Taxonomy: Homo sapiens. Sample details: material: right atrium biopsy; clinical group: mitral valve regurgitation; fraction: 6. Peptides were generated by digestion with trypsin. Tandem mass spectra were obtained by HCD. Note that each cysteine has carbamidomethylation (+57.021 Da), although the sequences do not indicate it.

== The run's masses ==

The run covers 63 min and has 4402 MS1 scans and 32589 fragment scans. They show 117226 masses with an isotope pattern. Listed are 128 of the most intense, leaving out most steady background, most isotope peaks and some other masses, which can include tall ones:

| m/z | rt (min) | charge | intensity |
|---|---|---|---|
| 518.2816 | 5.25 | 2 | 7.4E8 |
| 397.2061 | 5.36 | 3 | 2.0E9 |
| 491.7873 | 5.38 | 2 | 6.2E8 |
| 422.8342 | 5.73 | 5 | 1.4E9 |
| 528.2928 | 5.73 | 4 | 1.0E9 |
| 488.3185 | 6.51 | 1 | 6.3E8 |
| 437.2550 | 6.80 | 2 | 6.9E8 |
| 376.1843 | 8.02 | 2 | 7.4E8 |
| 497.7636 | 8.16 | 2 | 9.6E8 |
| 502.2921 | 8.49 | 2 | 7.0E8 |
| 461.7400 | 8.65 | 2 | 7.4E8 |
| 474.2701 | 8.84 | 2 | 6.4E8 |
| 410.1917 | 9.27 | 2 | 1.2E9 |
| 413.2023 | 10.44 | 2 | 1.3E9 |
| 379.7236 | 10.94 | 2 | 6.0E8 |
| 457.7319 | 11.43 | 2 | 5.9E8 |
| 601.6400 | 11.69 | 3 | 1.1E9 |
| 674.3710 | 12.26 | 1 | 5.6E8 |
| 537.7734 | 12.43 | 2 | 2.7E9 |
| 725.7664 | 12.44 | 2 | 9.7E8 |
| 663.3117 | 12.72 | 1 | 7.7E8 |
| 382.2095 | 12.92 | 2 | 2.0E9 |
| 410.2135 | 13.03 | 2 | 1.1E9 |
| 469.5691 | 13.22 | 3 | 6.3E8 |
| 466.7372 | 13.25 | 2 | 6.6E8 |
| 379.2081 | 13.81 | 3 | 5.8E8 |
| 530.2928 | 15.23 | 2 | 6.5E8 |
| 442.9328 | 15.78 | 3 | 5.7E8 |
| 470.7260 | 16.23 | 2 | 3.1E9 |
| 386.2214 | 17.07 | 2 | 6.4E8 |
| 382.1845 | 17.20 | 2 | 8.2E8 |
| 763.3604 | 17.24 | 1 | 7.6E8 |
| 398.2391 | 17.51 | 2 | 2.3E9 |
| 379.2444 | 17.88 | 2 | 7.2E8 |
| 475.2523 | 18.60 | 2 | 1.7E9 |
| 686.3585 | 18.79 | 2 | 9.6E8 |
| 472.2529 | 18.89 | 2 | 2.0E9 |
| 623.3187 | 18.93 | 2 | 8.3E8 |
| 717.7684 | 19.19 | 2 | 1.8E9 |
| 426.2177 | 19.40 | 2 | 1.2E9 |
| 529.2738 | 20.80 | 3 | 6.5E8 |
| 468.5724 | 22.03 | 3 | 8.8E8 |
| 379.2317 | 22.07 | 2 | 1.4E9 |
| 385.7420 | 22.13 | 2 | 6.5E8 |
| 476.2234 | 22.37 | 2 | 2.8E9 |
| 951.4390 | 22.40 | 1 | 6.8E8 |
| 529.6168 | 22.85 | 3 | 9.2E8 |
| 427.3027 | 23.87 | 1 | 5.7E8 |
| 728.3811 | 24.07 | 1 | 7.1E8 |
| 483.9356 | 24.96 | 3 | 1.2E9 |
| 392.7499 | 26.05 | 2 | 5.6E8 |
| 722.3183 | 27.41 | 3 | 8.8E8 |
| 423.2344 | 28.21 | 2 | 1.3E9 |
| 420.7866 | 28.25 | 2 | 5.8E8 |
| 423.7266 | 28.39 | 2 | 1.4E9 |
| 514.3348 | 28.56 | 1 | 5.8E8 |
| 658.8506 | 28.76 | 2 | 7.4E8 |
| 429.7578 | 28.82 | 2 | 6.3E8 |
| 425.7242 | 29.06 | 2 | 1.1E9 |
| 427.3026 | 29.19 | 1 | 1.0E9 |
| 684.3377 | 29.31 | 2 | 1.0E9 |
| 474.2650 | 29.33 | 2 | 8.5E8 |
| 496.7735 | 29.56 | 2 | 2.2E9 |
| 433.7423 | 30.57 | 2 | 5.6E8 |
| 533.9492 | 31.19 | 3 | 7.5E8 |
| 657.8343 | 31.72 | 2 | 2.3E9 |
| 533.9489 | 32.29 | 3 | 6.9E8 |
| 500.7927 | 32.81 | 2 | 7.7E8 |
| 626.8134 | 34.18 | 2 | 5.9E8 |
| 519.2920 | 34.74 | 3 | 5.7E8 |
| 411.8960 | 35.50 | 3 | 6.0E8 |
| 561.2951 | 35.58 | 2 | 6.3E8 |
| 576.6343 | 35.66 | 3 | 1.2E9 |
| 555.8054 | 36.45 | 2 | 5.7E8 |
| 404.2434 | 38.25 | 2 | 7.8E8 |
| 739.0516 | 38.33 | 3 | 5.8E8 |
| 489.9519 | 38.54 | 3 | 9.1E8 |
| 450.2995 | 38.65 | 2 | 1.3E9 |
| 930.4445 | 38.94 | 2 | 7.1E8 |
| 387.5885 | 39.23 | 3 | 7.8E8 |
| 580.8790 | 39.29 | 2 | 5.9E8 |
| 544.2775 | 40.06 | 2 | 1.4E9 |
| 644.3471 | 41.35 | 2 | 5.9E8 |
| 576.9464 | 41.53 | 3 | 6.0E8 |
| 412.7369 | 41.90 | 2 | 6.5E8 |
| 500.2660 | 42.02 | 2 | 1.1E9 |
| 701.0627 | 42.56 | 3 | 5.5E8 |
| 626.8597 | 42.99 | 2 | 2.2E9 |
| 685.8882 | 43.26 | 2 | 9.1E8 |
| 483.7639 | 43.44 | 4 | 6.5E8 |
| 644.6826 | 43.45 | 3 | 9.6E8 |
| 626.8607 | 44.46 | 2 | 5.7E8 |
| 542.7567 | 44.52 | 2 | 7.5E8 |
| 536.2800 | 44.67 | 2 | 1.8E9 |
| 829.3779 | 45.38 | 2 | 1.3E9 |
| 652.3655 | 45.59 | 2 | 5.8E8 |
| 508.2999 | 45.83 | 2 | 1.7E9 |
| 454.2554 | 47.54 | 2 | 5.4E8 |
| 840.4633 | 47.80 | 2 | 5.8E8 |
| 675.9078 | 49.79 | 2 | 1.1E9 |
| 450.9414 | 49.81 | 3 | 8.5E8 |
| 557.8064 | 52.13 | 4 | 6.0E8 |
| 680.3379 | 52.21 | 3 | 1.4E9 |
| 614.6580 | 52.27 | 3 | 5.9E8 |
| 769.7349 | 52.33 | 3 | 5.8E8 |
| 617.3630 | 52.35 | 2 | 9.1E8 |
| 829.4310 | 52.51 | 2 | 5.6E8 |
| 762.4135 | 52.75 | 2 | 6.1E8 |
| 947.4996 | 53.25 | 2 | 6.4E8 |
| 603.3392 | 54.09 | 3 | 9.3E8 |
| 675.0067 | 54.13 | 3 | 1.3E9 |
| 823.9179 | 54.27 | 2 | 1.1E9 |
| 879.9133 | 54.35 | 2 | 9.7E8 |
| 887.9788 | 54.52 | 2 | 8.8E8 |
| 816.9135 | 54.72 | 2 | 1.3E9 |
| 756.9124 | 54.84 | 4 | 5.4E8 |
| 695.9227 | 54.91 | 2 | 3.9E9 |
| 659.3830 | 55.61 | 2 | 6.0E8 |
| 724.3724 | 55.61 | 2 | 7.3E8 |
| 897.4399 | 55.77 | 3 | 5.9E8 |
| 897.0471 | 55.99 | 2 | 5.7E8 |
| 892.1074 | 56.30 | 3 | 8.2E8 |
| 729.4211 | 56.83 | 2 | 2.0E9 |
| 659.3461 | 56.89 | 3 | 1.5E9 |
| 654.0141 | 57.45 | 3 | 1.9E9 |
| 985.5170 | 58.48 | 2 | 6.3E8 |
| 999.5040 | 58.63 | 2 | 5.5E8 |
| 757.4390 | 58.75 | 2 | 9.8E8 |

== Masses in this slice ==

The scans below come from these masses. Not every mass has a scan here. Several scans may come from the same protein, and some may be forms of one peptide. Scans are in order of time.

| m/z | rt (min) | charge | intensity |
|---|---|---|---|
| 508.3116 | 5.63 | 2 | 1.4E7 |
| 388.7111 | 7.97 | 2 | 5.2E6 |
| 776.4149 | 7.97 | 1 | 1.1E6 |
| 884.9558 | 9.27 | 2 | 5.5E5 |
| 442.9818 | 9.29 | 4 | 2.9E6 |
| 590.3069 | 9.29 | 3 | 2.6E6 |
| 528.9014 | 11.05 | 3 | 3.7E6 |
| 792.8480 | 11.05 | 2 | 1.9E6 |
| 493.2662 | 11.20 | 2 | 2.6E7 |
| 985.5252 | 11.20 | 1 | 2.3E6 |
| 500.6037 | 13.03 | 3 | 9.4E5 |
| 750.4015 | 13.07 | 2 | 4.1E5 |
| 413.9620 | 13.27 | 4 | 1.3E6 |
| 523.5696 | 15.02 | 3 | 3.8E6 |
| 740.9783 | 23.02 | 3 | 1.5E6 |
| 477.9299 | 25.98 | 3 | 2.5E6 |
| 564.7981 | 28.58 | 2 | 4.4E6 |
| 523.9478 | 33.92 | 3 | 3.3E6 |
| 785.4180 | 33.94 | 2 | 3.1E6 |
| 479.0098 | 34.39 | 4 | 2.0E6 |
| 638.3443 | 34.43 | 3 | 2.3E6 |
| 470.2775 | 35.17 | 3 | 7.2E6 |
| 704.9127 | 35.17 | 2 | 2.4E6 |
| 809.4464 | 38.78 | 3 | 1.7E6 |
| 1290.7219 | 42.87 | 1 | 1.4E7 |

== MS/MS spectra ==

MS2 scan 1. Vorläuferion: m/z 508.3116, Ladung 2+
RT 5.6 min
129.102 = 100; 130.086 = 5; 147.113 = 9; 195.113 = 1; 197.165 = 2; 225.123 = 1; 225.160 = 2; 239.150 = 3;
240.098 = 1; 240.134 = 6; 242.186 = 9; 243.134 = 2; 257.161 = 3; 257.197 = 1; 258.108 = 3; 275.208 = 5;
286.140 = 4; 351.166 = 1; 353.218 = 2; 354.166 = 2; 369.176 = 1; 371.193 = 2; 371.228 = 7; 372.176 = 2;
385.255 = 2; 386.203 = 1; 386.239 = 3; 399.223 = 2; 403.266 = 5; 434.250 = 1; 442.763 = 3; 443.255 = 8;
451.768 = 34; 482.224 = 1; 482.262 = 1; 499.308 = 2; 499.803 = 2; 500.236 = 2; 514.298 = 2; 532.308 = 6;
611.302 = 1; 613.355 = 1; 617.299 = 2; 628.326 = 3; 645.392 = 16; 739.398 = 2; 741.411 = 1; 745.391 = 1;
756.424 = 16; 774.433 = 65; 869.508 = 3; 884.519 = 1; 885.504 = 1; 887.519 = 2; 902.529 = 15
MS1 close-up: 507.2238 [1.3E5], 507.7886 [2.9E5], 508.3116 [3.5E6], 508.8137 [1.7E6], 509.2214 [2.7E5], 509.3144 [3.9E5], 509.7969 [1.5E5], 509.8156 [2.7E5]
Best candidate: IKELEQKK
Estimated confidence: near certain, 99%
Fragment ions: 129.102: y_1-H2O, 130.086: y_1-NH3, 147.113: y_1, 225.123: internal EL-H2O, 225.160: b_2-NH3, 240.098: internal EQ-H2O, 242.186: b_2, 243.134: internal EL, 257.161: internal QK, 257.197: y_2-H2O, 258.108: internal EQ, 275.208: y_2, 353.218: b_3-H2O, 354.166: internal ELE-H2O, 371.193: internal LEQ, 371.228: b_3, 372.176: internal ELE, 385.255: y_3-H2O, 386.203: internal EQK, 386.239: y_3-NH3, 403.266: y_3, 442.763: y_7-H2O²⁺, 443.255: y_7-NH3²⁺, 451.768: y_7²⁺, 499.308: precursor-H2O²⁺, 500.236: internal ELEQ, 514.298: y_4-H2O, 532.308: y_4, 613.355: b_5, 645.392: y_5, 741.411: b_6, 756.424: y_6-H2O, 774.433: y_6, 869.508: b_7, 884.519: y_7-H2O, 885.504: y_7-NH3, 902.529: y_7

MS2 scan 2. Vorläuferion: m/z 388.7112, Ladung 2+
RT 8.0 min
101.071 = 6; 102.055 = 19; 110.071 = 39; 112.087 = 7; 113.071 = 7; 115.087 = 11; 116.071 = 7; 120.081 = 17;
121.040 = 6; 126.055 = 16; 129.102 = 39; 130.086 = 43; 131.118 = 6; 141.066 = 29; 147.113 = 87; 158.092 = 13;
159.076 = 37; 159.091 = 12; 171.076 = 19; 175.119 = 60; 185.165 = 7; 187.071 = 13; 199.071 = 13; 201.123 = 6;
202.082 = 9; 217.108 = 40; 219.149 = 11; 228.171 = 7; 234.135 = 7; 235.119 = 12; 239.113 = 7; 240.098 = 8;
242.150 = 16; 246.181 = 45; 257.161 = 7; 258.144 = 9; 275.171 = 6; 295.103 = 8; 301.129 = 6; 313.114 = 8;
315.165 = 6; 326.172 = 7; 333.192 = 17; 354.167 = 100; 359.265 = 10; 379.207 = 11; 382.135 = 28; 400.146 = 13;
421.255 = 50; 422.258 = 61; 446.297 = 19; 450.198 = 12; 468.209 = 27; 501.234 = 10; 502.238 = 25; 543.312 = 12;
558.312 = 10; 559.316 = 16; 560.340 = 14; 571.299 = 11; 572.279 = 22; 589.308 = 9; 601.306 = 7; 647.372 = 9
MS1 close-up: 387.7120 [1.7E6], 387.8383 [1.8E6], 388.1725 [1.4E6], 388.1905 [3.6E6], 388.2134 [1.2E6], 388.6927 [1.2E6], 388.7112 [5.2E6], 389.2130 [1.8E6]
Best candidate: ESNSIVK
Estimated confidence: near certain, 99%
Fragment ions: 102.055: a_1, 129.102: y_1-H2O, 130.086: y_1-NH3, 147.113: y_1, 199.071: b_2-H2O, 228.171: y_2-H2O, 246.181: y_2, 313.114: b_3-H2O, 315.165: internal NSI, 359.265: y_3, 400.146: b_4-H2O, 446.297: y_4, 543.312: y_5-NH3, 560.340: y_5, 647.372: y_6

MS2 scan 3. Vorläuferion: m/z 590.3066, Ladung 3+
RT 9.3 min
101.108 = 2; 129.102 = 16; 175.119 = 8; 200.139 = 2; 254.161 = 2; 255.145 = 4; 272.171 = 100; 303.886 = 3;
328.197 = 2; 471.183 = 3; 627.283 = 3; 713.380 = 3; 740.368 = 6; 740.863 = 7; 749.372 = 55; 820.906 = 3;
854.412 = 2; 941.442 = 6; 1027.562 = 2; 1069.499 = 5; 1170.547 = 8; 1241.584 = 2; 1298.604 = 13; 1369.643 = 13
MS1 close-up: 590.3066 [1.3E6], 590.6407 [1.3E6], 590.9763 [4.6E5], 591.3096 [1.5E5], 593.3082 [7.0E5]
Best candidate: KAGATQSNIRPGGGSDPR
Estimated confidence: very likely, 90%
Fragment ions: 101.108: a_1, 175.119: y_1, 200.139: b_2, 254.161: y_2-H2O, 255.145: y_2-NH3, 272.171: y_2, 328.197: b_4, 471.183: internal PGGGSD, 627.283: y_7-H2O, 740.368: b_8-H2O, 740.863: b_16-NH3²⁺, 749.372: b_16²⁺, 820.906: y_17²⁺, 1027.562: b_10

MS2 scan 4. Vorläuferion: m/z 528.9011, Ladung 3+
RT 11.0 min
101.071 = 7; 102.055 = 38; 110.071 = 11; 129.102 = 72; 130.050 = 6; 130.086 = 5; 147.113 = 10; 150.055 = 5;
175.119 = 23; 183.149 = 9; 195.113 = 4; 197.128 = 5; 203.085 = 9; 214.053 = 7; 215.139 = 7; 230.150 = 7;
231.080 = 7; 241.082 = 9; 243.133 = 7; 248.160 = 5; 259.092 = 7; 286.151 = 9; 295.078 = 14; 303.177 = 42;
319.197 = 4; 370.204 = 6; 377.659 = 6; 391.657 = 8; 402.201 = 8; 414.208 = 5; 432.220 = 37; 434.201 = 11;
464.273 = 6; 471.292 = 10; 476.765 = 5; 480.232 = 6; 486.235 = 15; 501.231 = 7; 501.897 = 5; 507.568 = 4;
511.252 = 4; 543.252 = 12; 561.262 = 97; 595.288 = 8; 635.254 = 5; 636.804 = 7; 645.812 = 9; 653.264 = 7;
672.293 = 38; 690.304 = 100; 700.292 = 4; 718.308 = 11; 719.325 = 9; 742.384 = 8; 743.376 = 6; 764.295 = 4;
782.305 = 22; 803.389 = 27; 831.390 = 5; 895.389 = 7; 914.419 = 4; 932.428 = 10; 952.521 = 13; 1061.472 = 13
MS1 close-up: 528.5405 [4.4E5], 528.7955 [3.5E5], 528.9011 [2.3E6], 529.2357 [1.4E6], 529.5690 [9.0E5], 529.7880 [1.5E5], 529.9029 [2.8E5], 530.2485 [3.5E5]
Best candidate: M(+15.99)M(+15.99)TKEELEEEQR
Estimated confidence: near certain, 99%
Fragment ions: 101.071: imm. Q, 102.055: imm. E, 175.119: y_1, 215.139: internal EL-CO, 230.150: internal TK, 231.080: b_2-CH4SO, 241.082: internal EE-H2O, 243.133: internal EL, 259.092: internal EE, 286.151: y_2-NH3, 295.078: b_2, 303.177: y_2, 391.657: b_6²⁺, 402.201: y_6²⁺, 414.208: y_3-H2O, 432.220: y_3, 507.568: precursor-CH4SO³⁺, 543.252: y_4-H2O, 561.262: y_4, 595.288: y_9²⁺, 635.254: b_5-H2O, 636.804: y_10-H2O²⁺, 645.812: y_10²⁺, 653.264: b_5, 672.293: y_5-H2O, 690.304: y_5, 718.308: b_6-CH4SO, 719.325: y_11²⁺, 764.295: b_6-H2O, 782.305: b_6, 803.389: y_6, 831.390: b_7-CH4SO, 895.389: b_7, 914.419: y_7-H2O, 932.428: y_7, 1061.472: y_8

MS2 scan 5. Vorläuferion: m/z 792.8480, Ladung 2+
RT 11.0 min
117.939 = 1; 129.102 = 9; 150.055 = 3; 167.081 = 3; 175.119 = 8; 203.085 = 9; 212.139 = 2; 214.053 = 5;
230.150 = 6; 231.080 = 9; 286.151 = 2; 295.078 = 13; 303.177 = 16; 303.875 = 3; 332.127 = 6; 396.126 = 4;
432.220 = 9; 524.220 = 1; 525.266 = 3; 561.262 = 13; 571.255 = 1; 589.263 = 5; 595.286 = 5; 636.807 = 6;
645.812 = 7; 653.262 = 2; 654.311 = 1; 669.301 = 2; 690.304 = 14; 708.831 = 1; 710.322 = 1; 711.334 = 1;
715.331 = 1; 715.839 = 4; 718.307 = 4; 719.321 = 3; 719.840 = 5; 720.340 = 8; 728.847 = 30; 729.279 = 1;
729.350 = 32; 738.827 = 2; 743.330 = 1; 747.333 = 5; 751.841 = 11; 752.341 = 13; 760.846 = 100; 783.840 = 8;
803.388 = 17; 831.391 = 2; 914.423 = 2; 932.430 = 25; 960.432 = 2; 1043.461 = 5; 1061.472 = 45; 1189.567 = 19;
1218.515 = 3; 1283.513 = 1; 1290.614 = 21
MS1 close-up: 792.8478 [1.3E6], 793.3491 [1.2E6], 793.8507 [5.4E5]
The same neutral mass as scan 4, at another charge and at about the same time. Shared peaks include that scan's y_3, y_4, y_5, y_6, y_7, y_8, y_9²⁺ and y_10²⁺.
Best candidate: M(+15.99)M(+15.99)TKEELEEEQR
Estimated confidence: near certain, 99%
Fragment ions: 175.119: y_1, 212.139: internal TK-H2O, 230.150: internal TK, 231.080: b_2-CH4SO, 286.151: y_2-NH3, 295.078: b_2, 303.177: y_2, 332.127: b_3-CH4SO, 396.126: b_3, 432.220: y_3, 524.220: b_4, 561.262: y_4, 589.263: b_5-CH4SO, 595.286: y_9²⁺, 636.807: y_10-H2O²⁺, 645.812: y_10²⁺, 653.262: b_5, 690.304: y_5, 710.322: y_11-H2O²⁺, 718.307: b_6-CH4SO, 760.846: precursor-CH4SO²⁺, 783.840: precursor-H2O²⁺, 803.388: y_6, 831.391: b_7-CH4SO, 914.423: y_7-H2O, 932.430: y_7, 960.432: b_8-CH4SO, 1043.461: y_8-H2O, 1061.472: y_8, 1189.567: y_9, 1218.515: b_10-CH4SO, 1290.614: y_10

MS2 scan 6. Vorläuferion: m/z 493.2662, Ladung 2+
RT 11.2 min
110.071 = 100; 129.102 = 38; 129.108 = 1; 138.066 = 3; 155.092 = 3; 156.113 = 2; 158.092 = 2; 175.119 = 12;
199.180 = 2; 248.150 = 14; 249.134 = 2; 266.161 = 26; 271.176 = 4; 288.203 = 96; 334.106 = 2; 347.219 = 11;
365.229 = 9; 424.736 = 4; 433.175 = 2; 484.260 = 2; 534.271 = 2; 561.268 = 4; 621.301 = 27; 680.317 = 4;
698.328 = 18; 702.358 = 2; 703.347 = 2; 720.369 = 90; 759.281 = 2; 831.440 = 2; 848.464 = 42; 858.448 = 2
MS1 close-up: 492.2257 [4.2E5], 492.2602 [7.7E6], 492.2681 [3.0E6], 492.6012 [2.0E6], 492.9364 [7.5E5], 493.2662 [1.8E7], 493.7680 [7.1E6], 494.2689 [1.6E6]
Best candidate: HKVSMDLR
Estimated confidence: near certain, 99%
Fragment ions: 110.071: imm. H, 158.092: y_1-NH3, 175.119: y_1, 248.150: b_2-H2O, 249.134: b_2-NH3, 266.161: b_2, 271.176: y_2-NH3, 288.203: y_2, 334.106: internal SMD, 347.219: b_3-H2O, 365.229: b_3, 424.736: y_7²⁺, 433.175: internal VSMD, 484.260: precursor-H2O²⁺, 534.271: y_4, 621.301: y_5, 680.317: b_6-H2O, 698.328: b_6, 702.358: y_6-H2O, 703.347: y_6-NH3, 720.369: y_6, 831.440: y_7-NH3, 848.464: y_7

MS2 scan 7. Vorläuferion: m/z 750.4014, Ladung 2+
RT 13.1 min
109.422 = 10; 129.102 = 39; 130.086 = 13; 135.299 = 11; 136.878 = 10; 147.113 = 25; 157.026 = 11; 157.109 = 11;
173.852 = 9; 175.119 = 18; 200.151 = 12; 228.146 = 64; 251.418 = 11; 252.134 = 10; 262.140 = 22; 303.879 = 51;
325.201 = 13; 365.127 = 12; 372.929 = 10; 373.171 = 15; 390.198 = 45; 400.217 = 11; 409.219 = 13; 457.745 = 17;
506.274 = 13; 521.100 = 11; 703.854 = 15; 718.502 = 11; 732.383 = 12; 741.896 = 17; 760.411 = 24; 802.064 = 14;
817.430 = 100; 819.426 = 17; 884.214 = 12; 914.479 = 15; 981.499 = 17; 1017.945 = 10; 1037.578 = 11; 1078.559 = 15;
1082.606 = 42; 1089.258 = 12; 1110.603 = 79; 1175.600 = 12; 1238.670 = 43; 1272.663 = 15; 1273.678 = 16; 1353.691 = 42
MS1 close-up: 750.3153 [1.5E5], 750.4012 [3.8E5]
Best candidate: RAPPPPGSGPPVQDK
Estimated confidence: near certain, 99%
Fragment ions: 129.102: y_1-H2O, 130.086: y_1-NH3, 147.113: y_1, 200.151: a_2, 228.146: b_2, 252.134: internal PPG, 262.140: y_2, 325.201: b_3, 373.171: y_3-NH3, 390.198: y_3, 400.217: b_9-H2O²⁺, 409.219: b_9²⁺, 457.745: b_10²⁺, 506.274: b_11²⁺, 741.896: precursor-NH3²⁺, 760.411: b_8, 817.430: b_9, 914.479: b_10, 981.499: y_10, 1078.559: y_11, 1082.606: a_12, 1110.603: b_12, 1175.600: y_12, 1238.670: b_13, 1272.663: y_13, 1353.691: b_14

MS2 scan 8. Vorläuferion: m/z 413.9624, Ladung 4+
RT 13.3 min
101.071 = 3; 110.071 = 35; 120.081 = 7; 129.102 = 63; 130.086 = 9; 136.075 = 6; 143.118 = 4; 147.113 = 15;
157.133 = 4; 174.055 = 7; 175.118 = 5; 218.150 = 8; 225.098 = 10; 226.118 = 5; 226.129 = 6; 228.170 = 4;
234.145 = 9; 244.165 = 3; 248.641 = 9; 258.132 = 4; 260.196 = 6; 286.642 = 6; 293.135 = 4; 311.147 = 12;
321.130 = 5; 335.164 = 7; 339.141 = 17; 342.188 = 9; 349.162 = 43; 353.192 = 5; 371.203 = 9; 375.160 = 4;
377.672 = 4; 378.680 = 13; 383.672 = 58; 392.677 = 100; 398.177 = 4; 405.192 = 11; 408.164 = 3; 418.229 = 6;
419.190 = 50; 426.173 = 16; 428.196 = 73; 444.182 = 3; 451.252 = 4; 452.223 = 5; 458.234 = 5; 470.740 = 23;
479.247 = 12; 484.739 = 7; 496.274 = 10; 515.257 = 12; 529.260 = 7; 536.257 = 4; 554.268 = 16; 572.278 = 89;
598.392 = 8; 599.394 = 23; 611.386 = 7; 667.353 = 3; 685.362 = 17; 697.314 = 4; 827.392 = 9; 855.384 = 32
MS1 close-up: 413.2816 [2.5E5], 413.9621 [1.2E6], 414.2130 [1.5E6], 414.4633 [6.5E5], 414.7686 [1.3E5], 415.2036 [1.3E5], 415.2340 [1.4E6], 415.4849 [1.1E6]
Best candidate: RANHW(+31.99)SAIIGGSHSK
Estimated confidence: very likely, 90%
Fragment ions: 110.071: imm. H, 129.102: y_1-H2O, 130.086: y_1-NH3, 147.113: y_1, 225.098: internal SH, 234.145: y_2, 258.132: y_5²⁺, 286.642: y_6²⁺, 339.141: internal GGSH, 342.188: b_3, 349.162: b_5²⁺, 353.192: y_3-H2O, 371.203: y_3, 383.672: b_6-H2O²⁺, 392.677: b_6²⁺, 419.190: b_7-H2O²⁺, 428.196: b_7²⁺, 451.252: a_4, 458.234: y_4, 479.247: b_4, 484.739: b_8²⁺, 515.257: y_5, 554.268: y_6-H2O, 572.278: y_6, 667.353: y_7-H2O, 685.362: y_7, 697.314: b_5, 827.392: a_7, 855.384: b_7

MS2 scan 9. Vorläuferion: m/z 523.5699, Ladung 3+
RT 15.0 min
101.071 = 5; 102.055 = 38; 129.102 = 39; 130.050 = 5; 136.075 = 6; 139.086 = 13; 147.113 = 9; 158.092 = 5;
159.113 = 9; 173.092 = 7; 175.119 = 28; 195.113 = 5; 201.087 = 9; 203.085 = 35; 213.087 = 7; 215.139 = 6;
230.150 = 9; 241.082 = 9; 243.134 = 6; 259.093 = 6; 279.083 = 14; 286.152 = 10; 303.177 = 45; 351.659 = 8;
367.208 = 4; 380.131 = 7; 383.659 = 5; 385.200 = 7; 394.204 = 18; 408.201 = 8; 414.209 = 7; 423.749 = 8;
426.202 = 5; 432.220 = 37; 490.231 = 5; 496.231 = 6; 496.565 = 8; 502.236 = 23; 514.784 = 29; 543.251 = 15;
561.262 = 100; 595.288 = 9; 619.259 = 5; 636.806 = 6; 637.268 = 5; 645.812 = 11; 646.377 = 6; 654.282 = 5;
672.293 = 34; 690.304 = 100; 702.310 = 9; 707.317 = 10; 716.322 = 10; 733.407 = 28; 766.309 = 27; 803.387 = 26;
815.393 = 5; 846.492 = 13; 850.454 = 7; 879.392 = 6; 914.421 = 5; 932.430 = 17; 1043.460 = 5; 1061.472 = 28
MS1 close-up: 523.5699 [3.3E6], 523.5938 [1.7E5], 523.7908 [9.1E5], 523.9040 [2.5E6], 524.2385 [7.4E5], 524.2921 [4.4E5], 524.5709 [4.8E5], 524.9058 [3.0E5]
Compared with scan 5, this peptide measures about 15.99 Da lighter. Shared peaks include that scan's y_3, y_4, y_5, y_6, y_7, y_8, y_9²⁺ and y_10²⁺. Moved by the same mass: that scan's b_2 to 279.083, b_3 to 380.131, b_5 to 637.268.
Best candidate: M(+15.99)MTKEELEEEQR
Estimated confidence: likely, 70%
Other candidates: MM(+15.99)TKEELEEEQR (long shot, 25%)
The site of the modification is ambiguous.
Fragment ions, taking the likeliest candidate: 101.071: imm. Q, 102.055: imm. E, 158.092: y_1-NH3, 175.119: y_1, 215.139: internal EL-CO, 230.150: internal TK, 241.082: internal EE-H2O, 243.134: internal EL, 259.093: internal EE, 279.083: b_2, 286.152: y_2-NH3, 303.177: y_2, 380.131: b_3, 383.659: b_6²⁺, 414.209: y_3-H2O, 432.220: y_3, 490.231: internal MTKE, 502.236: precursor-CH4SO³⁺, 543.251: y_4-H2O, 561.262: y_4, 595.288: y_9²⁺, 619.259: b_5-H2O, 636.806: y_10-H2O²⁺, 637.268: b_5, 645.812: y_10²⁺, 672.293: y_5-H2O, 690.304: y_5, 702.310: b_6-CH4SO, 766.309: b_6, 803.387: y_6, 815.393: b_7-CH4SO, 879.392: b_7, 914.421: y_7-H2O, 932.430: y_7, 1043.460: y_8-H2O, 1061.472: y_8

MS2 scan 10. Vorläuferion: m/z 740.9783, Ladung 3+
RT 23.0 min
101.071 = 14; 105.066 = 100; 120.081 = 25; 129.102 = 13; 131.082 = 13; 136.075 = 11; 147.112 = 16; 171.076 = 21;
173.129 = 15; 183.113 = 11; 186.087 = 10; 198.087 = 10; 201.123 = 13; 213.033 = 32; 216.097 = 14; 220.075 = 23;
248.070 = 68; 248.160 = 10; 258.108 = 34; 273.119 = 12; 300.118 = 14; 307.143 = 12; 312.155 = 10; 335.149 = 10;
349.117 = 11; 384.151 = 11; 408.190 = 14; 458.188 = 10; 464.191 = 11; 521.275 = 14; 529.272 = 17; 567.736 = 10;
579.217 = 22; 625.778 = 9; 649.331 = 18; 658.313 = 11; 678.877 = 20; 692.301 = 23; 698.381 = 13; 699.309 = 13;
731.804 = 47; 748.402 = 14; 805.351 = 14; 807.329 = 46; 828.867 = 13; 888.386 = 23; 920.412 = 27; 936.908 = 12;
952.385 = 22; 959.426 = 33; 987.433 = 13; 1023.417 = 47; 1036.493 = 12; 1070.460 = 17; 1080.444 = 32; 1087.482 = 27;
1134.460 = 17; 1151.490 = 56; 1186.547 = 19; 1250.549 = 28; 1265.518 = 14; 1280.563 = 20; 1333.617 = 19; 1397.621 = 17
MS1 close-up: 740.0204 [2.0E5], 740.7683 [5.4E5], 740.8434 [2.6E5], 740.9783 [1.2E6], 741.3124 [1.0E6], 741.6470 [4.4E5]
Best candidate: SCTSESTAFVQAM(+15.99)M(+15.99)EGSHTK
Estimated confidence: near certain, 99%
Fragment ions: 101.071: imm. Q, 120.081: imm. F, 129.102: y_1-H2O, 147.112: y_1, 220.075: a_2, 248.070: b_2, 248.160: y_2, 349.117: b_3, 529.272: y_5, 567.736: y_10-NH3²⁺, 625.778: y_11²⁺, 658.313: y_6, 699.309: y_12²⁺, 805.351: y_7, 828.867: y_15²⁺, 888.386: y_8-CH4SO, 936.908: y_17²⁺, 952.385: y_8, 959.426: y_9-CH4SO, 987.433: y_18²⁺, 1023.417: y_9, 1087.482: y_10-CH4SO, 1134.460: y_10-NH3, 1151.490: y_10, 1186.547: y_11-CH4SO, 1250.549: y_11, 1333.617: y_12-CH4SO, 1397.621: y_12
Apparently also in the isolation window: QSGQCLDIDECR, 2+, precursor 740.81. Ions: 216.097: b_2, 273.119: b_3, 335.149: y_2, 464.191: y_3, 579.217: y_4, 692.301: y_5, 807.329: y_6, 920.412: y_7, 1080.444: y_8, 1265.518: y_10

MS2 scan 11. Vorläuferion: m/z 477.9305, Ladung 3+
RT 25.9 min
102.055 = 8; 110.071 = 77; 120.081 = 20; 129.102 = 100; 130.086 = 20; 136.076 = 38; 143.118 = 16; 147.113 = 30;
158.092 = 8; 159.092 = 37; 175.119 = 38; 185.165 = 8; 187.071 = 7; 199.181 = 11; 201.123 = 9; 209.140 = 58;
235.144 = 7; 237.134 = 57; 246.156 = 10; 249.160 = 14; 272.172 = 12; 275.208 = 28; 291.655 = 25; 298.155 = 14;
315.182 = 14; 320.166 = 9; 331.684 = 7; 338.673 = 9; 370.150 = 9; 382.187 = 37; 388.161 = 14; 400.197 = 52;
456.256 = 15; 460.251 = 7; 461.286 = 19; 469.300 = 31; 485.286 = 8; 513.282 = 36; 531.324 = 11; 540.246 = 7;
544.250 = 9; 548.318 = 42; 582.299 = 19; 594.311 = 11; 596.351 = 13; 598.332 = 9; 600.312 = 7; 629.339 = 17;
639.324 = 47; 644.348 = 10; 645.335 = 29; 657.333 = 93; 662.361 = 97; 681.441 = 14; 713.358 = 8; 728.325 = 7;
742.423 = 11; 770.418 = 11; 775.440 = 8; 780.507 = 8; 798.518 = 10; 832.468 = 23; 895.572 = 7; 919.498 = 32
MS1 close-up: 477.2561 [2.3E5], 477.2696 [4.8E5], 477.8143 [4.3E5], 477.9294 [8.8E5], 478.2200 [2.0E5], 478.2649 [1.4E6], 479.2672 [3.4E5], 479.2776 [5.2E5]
Best candidate: HVYLSGINSWKK
Estimated confidence: near certain, 99%
Fragment ions: 110.071: imm. H, 129.102: y_1-H2O, 130.086: y_1-NH3, 136.076: imm. Y, 147.113: y_1, 159.092: imm. W, 201.123: internal LS, 209.140: a_2, 237.134: b_2, 275.208: y_2, 291.655: b_5-H2O²⁺, 315.182: internal WK, 320.166: b_6-H2O²⁺, 331.684: y_5²⁺, 370.150: internal NSW-H2O, 382.187: b_3-H2O, 388.161: internal NSW, 400.197: b_3, 460.251: y_8²⁺, 461.286: y_3, 485.286: a_4, 513.282: b_4, 548.318: y_4, 582.299: b_5-H2O, 600.312: b_5, 629.339: a_6, 639.324: b_6-H2O, 644.348: y_5-H2O, 645.335: y_5-NH3, 657.333: b_6, 662.361: y_5, 742.423: a_7, 770.418: b_7, 775.440: y_6, 832.468: y_7, 919.498: y_8

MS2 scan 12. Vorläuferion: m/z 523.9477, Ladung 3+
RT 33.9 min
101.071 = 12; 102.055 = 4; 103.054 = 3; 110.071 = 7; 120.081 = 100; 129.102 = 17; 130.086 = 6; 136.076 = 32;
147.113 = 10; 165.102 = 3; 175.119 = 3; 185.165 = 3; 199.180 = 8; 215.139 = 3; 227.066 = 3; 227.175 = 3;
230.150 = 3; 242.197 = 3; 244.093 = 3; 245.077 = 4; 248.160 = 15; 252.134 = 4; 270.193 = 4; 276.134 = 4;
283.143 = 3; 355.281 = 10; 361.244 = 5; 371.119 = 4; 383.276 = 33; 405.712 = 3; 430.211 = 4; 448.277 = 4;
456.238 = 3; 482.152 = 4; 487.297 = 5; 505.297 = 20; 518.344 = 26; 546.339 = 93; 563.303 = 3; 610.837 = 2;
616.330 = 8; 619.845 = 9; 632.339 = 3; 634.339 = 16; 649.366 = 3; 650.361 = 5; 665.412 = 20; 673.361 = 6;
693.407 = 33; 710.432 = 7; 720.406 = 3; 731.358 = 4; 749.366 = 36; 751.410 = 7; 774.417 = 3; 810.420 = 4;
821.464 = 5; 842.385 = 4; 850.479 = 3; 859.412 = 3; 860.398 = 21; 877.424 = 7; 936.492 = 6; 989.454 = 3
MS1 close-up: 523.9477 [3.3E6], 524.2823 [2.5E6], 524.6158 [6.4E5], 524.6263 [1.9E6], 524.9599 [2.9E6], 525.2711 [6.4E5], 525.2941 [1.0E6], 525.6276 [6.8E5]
Best candidate: RIIYFQDEGSLTK
Estimated confidence: near certain, 99%
Fragment ions: 101.071: imm. Q, 102.055: imm. E, 120.081: imm. F, 129.102: y_1-H2O, 130.086: y_1-NH3, 136.076: imm. Y, 147.113: y_1, 199.180: internal II-CO, 215.139: internal LT, 227.066: internal DE-H2O, 227.175: internal II, 230.150: y_2-H2O, 242.197: a_2, 244.093: internal QD, 245.077: internal DE, 248.160: y_2, 270.193: b_2, 276.134: internal FQ, 355.281: a_3, 361.244: y_3, 383.276: b_3, 430.211: y_8-H2O²⁺, 448.277: y_4, 505.297: y_5, 518.344: a_4, 546.339: b_4, 616.330: y_6-H2O, 634.339: y_6, 665.412: a_5, 693.407: b_5, 731.358: y_7-H2O, 749.366: y_7, 821.464: b_6, 859.412: y_8-H2O, 860.398: y_8-NH3, 877.424: y_8, 936.492: b_7

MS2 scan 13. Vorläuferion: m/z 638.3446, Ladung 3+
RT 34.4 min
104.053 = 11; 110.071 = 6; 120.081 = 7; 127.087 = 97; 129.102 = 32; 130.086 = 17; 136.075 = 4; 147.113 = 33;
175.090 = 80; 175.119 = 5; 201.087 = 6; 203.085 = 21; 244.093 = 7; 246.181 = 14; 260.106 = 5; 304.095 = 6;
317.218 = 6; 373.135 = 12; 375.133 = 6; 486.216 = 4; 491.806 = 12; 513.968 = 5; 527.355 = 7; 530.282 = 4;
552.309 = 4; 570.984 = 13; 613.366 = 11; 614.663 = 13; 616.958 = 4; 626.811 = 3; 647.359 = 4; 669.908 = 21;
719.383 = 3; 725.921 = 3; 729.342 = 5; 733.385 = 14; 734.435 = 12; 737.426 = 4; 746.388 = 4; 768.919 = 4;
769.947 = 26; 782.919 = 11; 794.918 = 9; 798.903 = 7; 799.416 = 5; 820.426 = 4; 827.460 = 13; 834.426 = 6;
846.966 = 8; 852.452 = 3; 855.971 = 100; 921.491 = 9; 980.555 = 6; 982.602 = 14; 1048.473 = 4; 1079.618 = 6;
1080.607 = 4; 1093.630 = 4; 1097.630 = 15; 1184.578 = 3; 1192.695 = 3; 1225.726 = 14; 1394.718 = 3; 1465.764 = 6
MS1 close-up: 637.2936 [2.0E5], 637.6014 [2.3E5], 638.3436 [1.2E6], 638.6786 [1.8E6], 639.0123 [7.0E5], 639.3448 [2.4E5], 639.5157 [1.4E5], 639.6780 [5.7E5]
Best candidate: AMGDAEIKDGERLPLAVK
Estimated confidence: near certain, 99%
Fragment ions: 104.053: imm. M, 129.102: y_1-H2O, 130.086: y_1-NH3, 147.113: y_1, 175.090: a_2, 201.087: internal AE, 203.085: b_2, 244.093: internal GDA, 246.181: y_2, 260.106: b_3, 304.095: internal MGD, 317.218: y_3, 373.135: internal GDAE, 375.133: b_4, 491.806: y_9²⁺, 527.355: y_5, 570.984: y_16³⁺, 613.366: y_11²⁺, 614.663: y_17³⁺, 669.908: y_12²⁺, 725.921: y_13-NH3²⁺, 734.435: y_13²⁺, 769.947: y_14²⁺, 798.903: b_15²⁺, 827.460: y_15²⁺, 834.426: b_16²⁺, 846.966: y_16-H2O²⁺, 855.971: y_16²⁺, 921.491: y_17²⁺, 982.602: y_9, 1079.618: y_10-H2O, 1080.607: y_10-NH3, 1097.630: y_10, 1225.726: y_11

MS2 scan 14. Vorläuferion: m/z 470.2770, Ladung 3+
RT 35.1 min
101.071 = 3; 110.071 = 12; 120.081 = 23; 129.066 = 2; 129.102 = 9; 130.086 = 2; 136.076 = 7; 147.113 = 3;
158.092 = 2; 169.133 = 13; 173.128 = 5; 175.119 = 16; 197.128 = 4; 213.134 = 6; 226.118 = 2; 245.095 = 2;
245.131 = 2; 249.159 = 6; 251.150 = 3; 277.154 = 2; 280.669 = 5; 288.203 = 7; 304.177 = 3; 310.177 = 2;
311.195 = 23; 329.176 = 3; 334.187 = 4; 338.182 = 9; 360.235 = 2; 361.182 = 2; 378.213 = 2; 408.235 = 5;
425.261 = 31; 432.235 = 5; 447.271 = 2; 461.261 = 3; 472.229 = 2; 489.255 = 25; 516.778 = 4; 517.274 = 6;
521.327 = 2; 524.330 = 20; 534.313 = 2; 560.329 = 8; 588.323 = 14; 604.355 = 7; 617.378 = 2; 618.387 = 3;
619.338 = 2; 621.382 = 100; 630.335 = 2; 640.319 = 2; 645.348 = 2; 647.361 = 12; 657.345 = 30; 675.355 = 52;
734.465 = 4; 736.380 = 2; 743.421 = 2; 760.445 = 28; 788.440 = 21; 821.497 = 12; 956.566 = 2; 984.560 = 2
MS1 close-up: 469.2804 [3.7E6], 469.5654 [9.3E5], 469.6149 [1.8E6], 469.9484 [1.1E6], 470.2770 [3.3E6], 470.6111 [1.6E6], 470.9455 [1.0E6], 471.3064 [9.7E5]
Best candidate: RFQGVSLPVHLR
Estimated confidence: near certain, 99%
Fragment ions: 101.071: imm. Q, 110.071: imm. H, 120.081: imm. F, 158.092: y_1-NH3, 169.133: internal PV-CO, 175.119: y_1, 197.128: internal PV, 213.134: y_3²⁺, 245.131: b_4²⁺, 251.150: internal HL, 288.203: y_2, 304.177: b_2, 311.195: y_5²⁺, 329.176: b_6-H2O²⁺, 334.187: internal PVH, 338.182: b_6²⁺, 408.235: y_3-NH3, 425.261: y_3, 432.235: b_3, 447.271: internal LPVH, 461.261: a_4, 472.229: b_4-NH3, 489.255: b_4, 524.330: y_4, 560.329: a_5, 588.323: b_5, 604.355: y_5-NH3, 621.382: y_5, 647.361: a_6, 657.345: b_6-H2O, 675.355: b_6, 734.465: y_6, 760.445: a_7, 788.440: b_7, 821.497: y_7, 956.566: a_9, 984.560: b_9

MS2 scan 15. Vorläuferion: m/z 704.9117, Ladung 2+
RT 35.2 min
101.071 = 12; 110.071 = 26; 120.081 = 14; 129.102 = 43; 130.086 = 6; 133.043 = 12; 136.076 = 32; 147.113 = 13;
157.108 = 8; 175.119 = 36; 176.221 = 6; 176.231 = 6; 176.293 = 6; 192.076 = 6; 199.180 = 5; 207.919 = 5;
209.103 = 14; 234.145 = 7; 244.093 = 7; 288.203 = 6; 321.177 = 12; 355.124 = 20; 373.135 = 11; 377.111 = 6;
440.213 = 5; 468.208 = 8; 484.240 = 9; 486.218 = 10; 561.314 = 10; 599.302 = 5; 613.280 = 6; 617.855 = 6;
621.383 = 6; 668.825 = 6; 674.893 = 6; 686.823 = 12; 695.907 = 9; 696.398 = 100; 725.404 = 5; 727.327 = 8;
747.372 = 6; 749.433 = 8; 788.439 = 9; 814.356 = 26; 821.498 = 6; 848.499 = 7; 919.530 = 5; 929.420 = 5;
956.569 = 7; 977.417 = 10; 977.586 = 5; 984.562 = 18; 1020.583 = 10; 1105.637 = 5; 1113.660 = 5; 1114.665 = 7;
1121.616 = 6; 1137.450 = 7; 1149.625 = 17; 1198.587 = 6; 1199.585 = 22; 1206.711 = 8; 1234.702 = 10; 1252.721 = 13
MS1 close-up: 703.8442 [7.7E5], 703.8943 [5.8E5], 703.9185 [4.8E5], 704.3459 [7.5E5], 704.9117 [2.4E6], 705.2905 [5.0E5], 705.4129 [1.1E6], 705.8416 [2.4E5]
Same neutral mass as scan 14, in a different charge state and at about the same time. The peaks in common include scan 14's b_7, b_9, y_1, y_2, y_5 and y_7.
Best candidate: RFQGVSLPVHLR
Estimated confidence: near certain, 99%
Fragment ions: 101.071: imm. Q, 110.071: imm. H, 120.081: imm. F, 157.108: y_1-H2O, 175.119: y_1, 288.203: y_2, 561.314: b_10²⁺, 617.855: b_11²⁺, 621.383: y_5, 695.907: precursor-H2O²⁺, 696.398: precursor-NH3²⁺, 788.439: b_7, 821.498: y_7, 956.569: a_9, 977.586: y_9, 984.562: b_9, 1105.637: y_10, 1121.616: b_10, 1206.711: a_11, 1234.702: b_11, 1252.721: y_11

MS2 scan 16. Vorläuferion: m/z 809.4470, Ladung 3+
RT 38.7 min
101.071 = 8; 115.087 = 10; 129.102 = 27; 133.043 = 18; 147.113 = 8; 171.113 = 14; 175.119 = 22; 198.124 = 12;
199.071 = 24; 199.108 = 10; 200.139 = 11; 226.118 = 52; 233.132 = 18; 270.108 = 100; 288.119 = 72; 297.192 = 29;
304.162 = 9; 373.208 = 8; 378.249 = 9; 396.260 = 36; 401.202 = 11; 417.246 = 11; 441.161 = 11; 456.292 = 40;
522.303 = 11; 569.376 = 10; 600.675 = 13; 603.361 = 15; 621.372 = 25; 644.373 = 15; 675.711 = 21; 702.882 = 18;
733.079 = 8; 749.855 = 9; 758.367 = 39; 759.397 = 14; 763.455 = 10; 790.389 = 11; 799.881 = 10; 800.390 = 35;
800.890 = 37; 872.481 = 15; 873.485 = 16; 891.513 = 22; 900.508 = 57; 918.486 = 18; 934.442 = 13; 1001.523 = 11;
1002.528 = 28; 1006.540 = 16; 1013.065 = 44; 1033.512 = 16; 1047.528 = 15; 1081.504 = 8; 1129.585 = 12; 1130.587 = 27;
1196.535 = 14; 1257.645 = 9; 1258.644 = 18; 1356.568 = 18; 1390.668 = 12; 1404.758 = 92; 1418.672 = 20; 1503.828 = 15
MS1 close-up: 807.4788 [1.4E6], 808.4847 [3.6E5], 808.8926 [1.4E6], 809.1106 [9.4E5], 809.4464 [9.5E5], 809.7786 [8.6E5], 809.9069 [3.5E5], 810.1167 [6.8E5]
Best candidate: DTAIPQPAKVPTTVDQGHIPLAR via the M+1 peak
Estimated confidence: near certain, 99%
Fragment ions: 101.071: imm. Q, 171.113: internal PT-CO, 175.119: y_1, 198.124: internal PQ-CO, 199.071: b_2-H2O, 199.108: internal PT, 200.139: internal AK, 226.118: internal PQ, 270.108: b_3-H2O, 288.119: b_3, 297.192: internal PAK, 373.208: a_4, 396.260: internal PAKV, 401.202: b_4, 456.292: y_4, 522.303: internal PQPAK, 569.376: y_5, 621.372: internal PQPAKV, 702.882: y_13²⁺, 759.397: b_15-NH3²⁺, 763.455: y_7, 891.513: y_8, 900.508: y_17²⁺, 1006.540: y_9, 1013.065: y_19²⁺, 1404.758: y_13, 1503.828: y_14

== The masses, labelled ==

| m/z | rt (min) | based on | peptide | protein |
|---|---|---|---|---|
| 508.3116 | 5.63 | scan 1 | IKELEQKK | PFDN1 |
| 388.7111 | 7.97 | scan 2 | ESNSIVK | COPB2 |
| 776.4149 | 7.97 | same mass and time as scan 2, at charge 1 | ESNSIVK | COPB2 |
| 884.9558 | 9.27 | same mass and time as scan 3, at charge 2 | KAGATQSNIRPGGGSDPR | XIRP1 |
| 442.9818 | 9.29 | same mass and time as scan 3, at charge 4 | KAGATQSNIRPGGGSDPR | XIRP1 |
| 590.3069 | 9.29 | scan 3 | KAGATQSNIRPGGGSDPR | XIRP1 |
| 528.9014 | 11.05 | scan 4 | M(+15.99)M(+15.99)TKEELEEEQR | MXRA7 |
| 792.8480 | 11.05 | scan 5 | M(+15.99)M(+15.99)TKEELEEEQR | MXRA7 |
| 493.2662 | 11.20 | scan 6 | HKVSMDLR | TNNI1 |
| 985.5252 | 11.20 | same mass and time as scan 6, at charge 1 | HKVSMDLR | TNNI1 |
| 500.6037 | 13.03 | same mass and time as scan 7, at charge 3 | RAPPPPGSGPPVQDK | COBL |
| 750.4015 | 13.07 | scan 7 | RAPPPPGSGPPVQDK | COBL |
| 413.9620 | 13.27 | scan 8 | RANHW(+31.99)SAIIGGSHSK | SPON1 |
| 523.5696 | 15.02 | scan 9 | M(+15.99)MTKEELEEEQR (site uncertain) | MXRA7 |
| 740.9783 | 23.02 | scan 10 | SCTSESTAFVQAM(+15.99)M(+15.99)EGSHTK | CPT1B |
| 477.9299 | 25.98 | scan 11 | HVYLSGINSWKK | CPT1B |
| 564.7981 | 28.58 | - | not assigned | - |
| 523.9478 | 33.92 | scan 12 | RIIYFQDEGSLTK | SPON1 |
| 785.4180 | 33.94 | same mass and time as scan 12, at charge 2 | RIIYFQDEGSLTK | SPON1 |
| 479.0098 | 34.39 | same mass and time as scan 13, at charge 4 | AMGDAEIKDGERLPLAVK | COPB2 |
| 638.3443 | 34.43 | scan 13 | AMGDAEIKDGERLPLAVK | COPB2 |
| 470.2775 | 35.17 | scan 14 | RFQGVSLPVHLR | MRPL39 |
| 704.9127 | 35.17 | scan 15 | RFQGVSLPVHLR | MRPL39 |
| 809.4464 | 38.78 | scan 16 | DTAIPQPAKVPTTVDQGHIPLAR via the M+1 peak | XIRP1 |
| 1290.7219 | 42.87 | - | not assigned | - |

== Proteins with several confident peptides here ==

- Scans 2 and 13: 2 peptides of Coatomer subunit beta' (COPB2, P35606). These scans cover residues 329-346 and 407-413 of its 906 residues.
- Scans 3 and 16: 2 peptides of Xin actin-binding repeat-containing protein 1 (XIRP1, Q702N8). These scans cover residues 1095-1112 and 1367-1389 of its 1843 residues.
- Scans 8 and 12: 2 peptides of Spondin-1 (SPON1, Q9HCB6). These scans cover residues 167-179 and 227-241 of its 807 residues.
- Scans 10 and 11: 2 peptides of Carnitine O-palmitoyltransferase 1, muscle isoform (CPT1B, Q92523). These scans cover residues 30-41 and 607-626 of its 772 residues.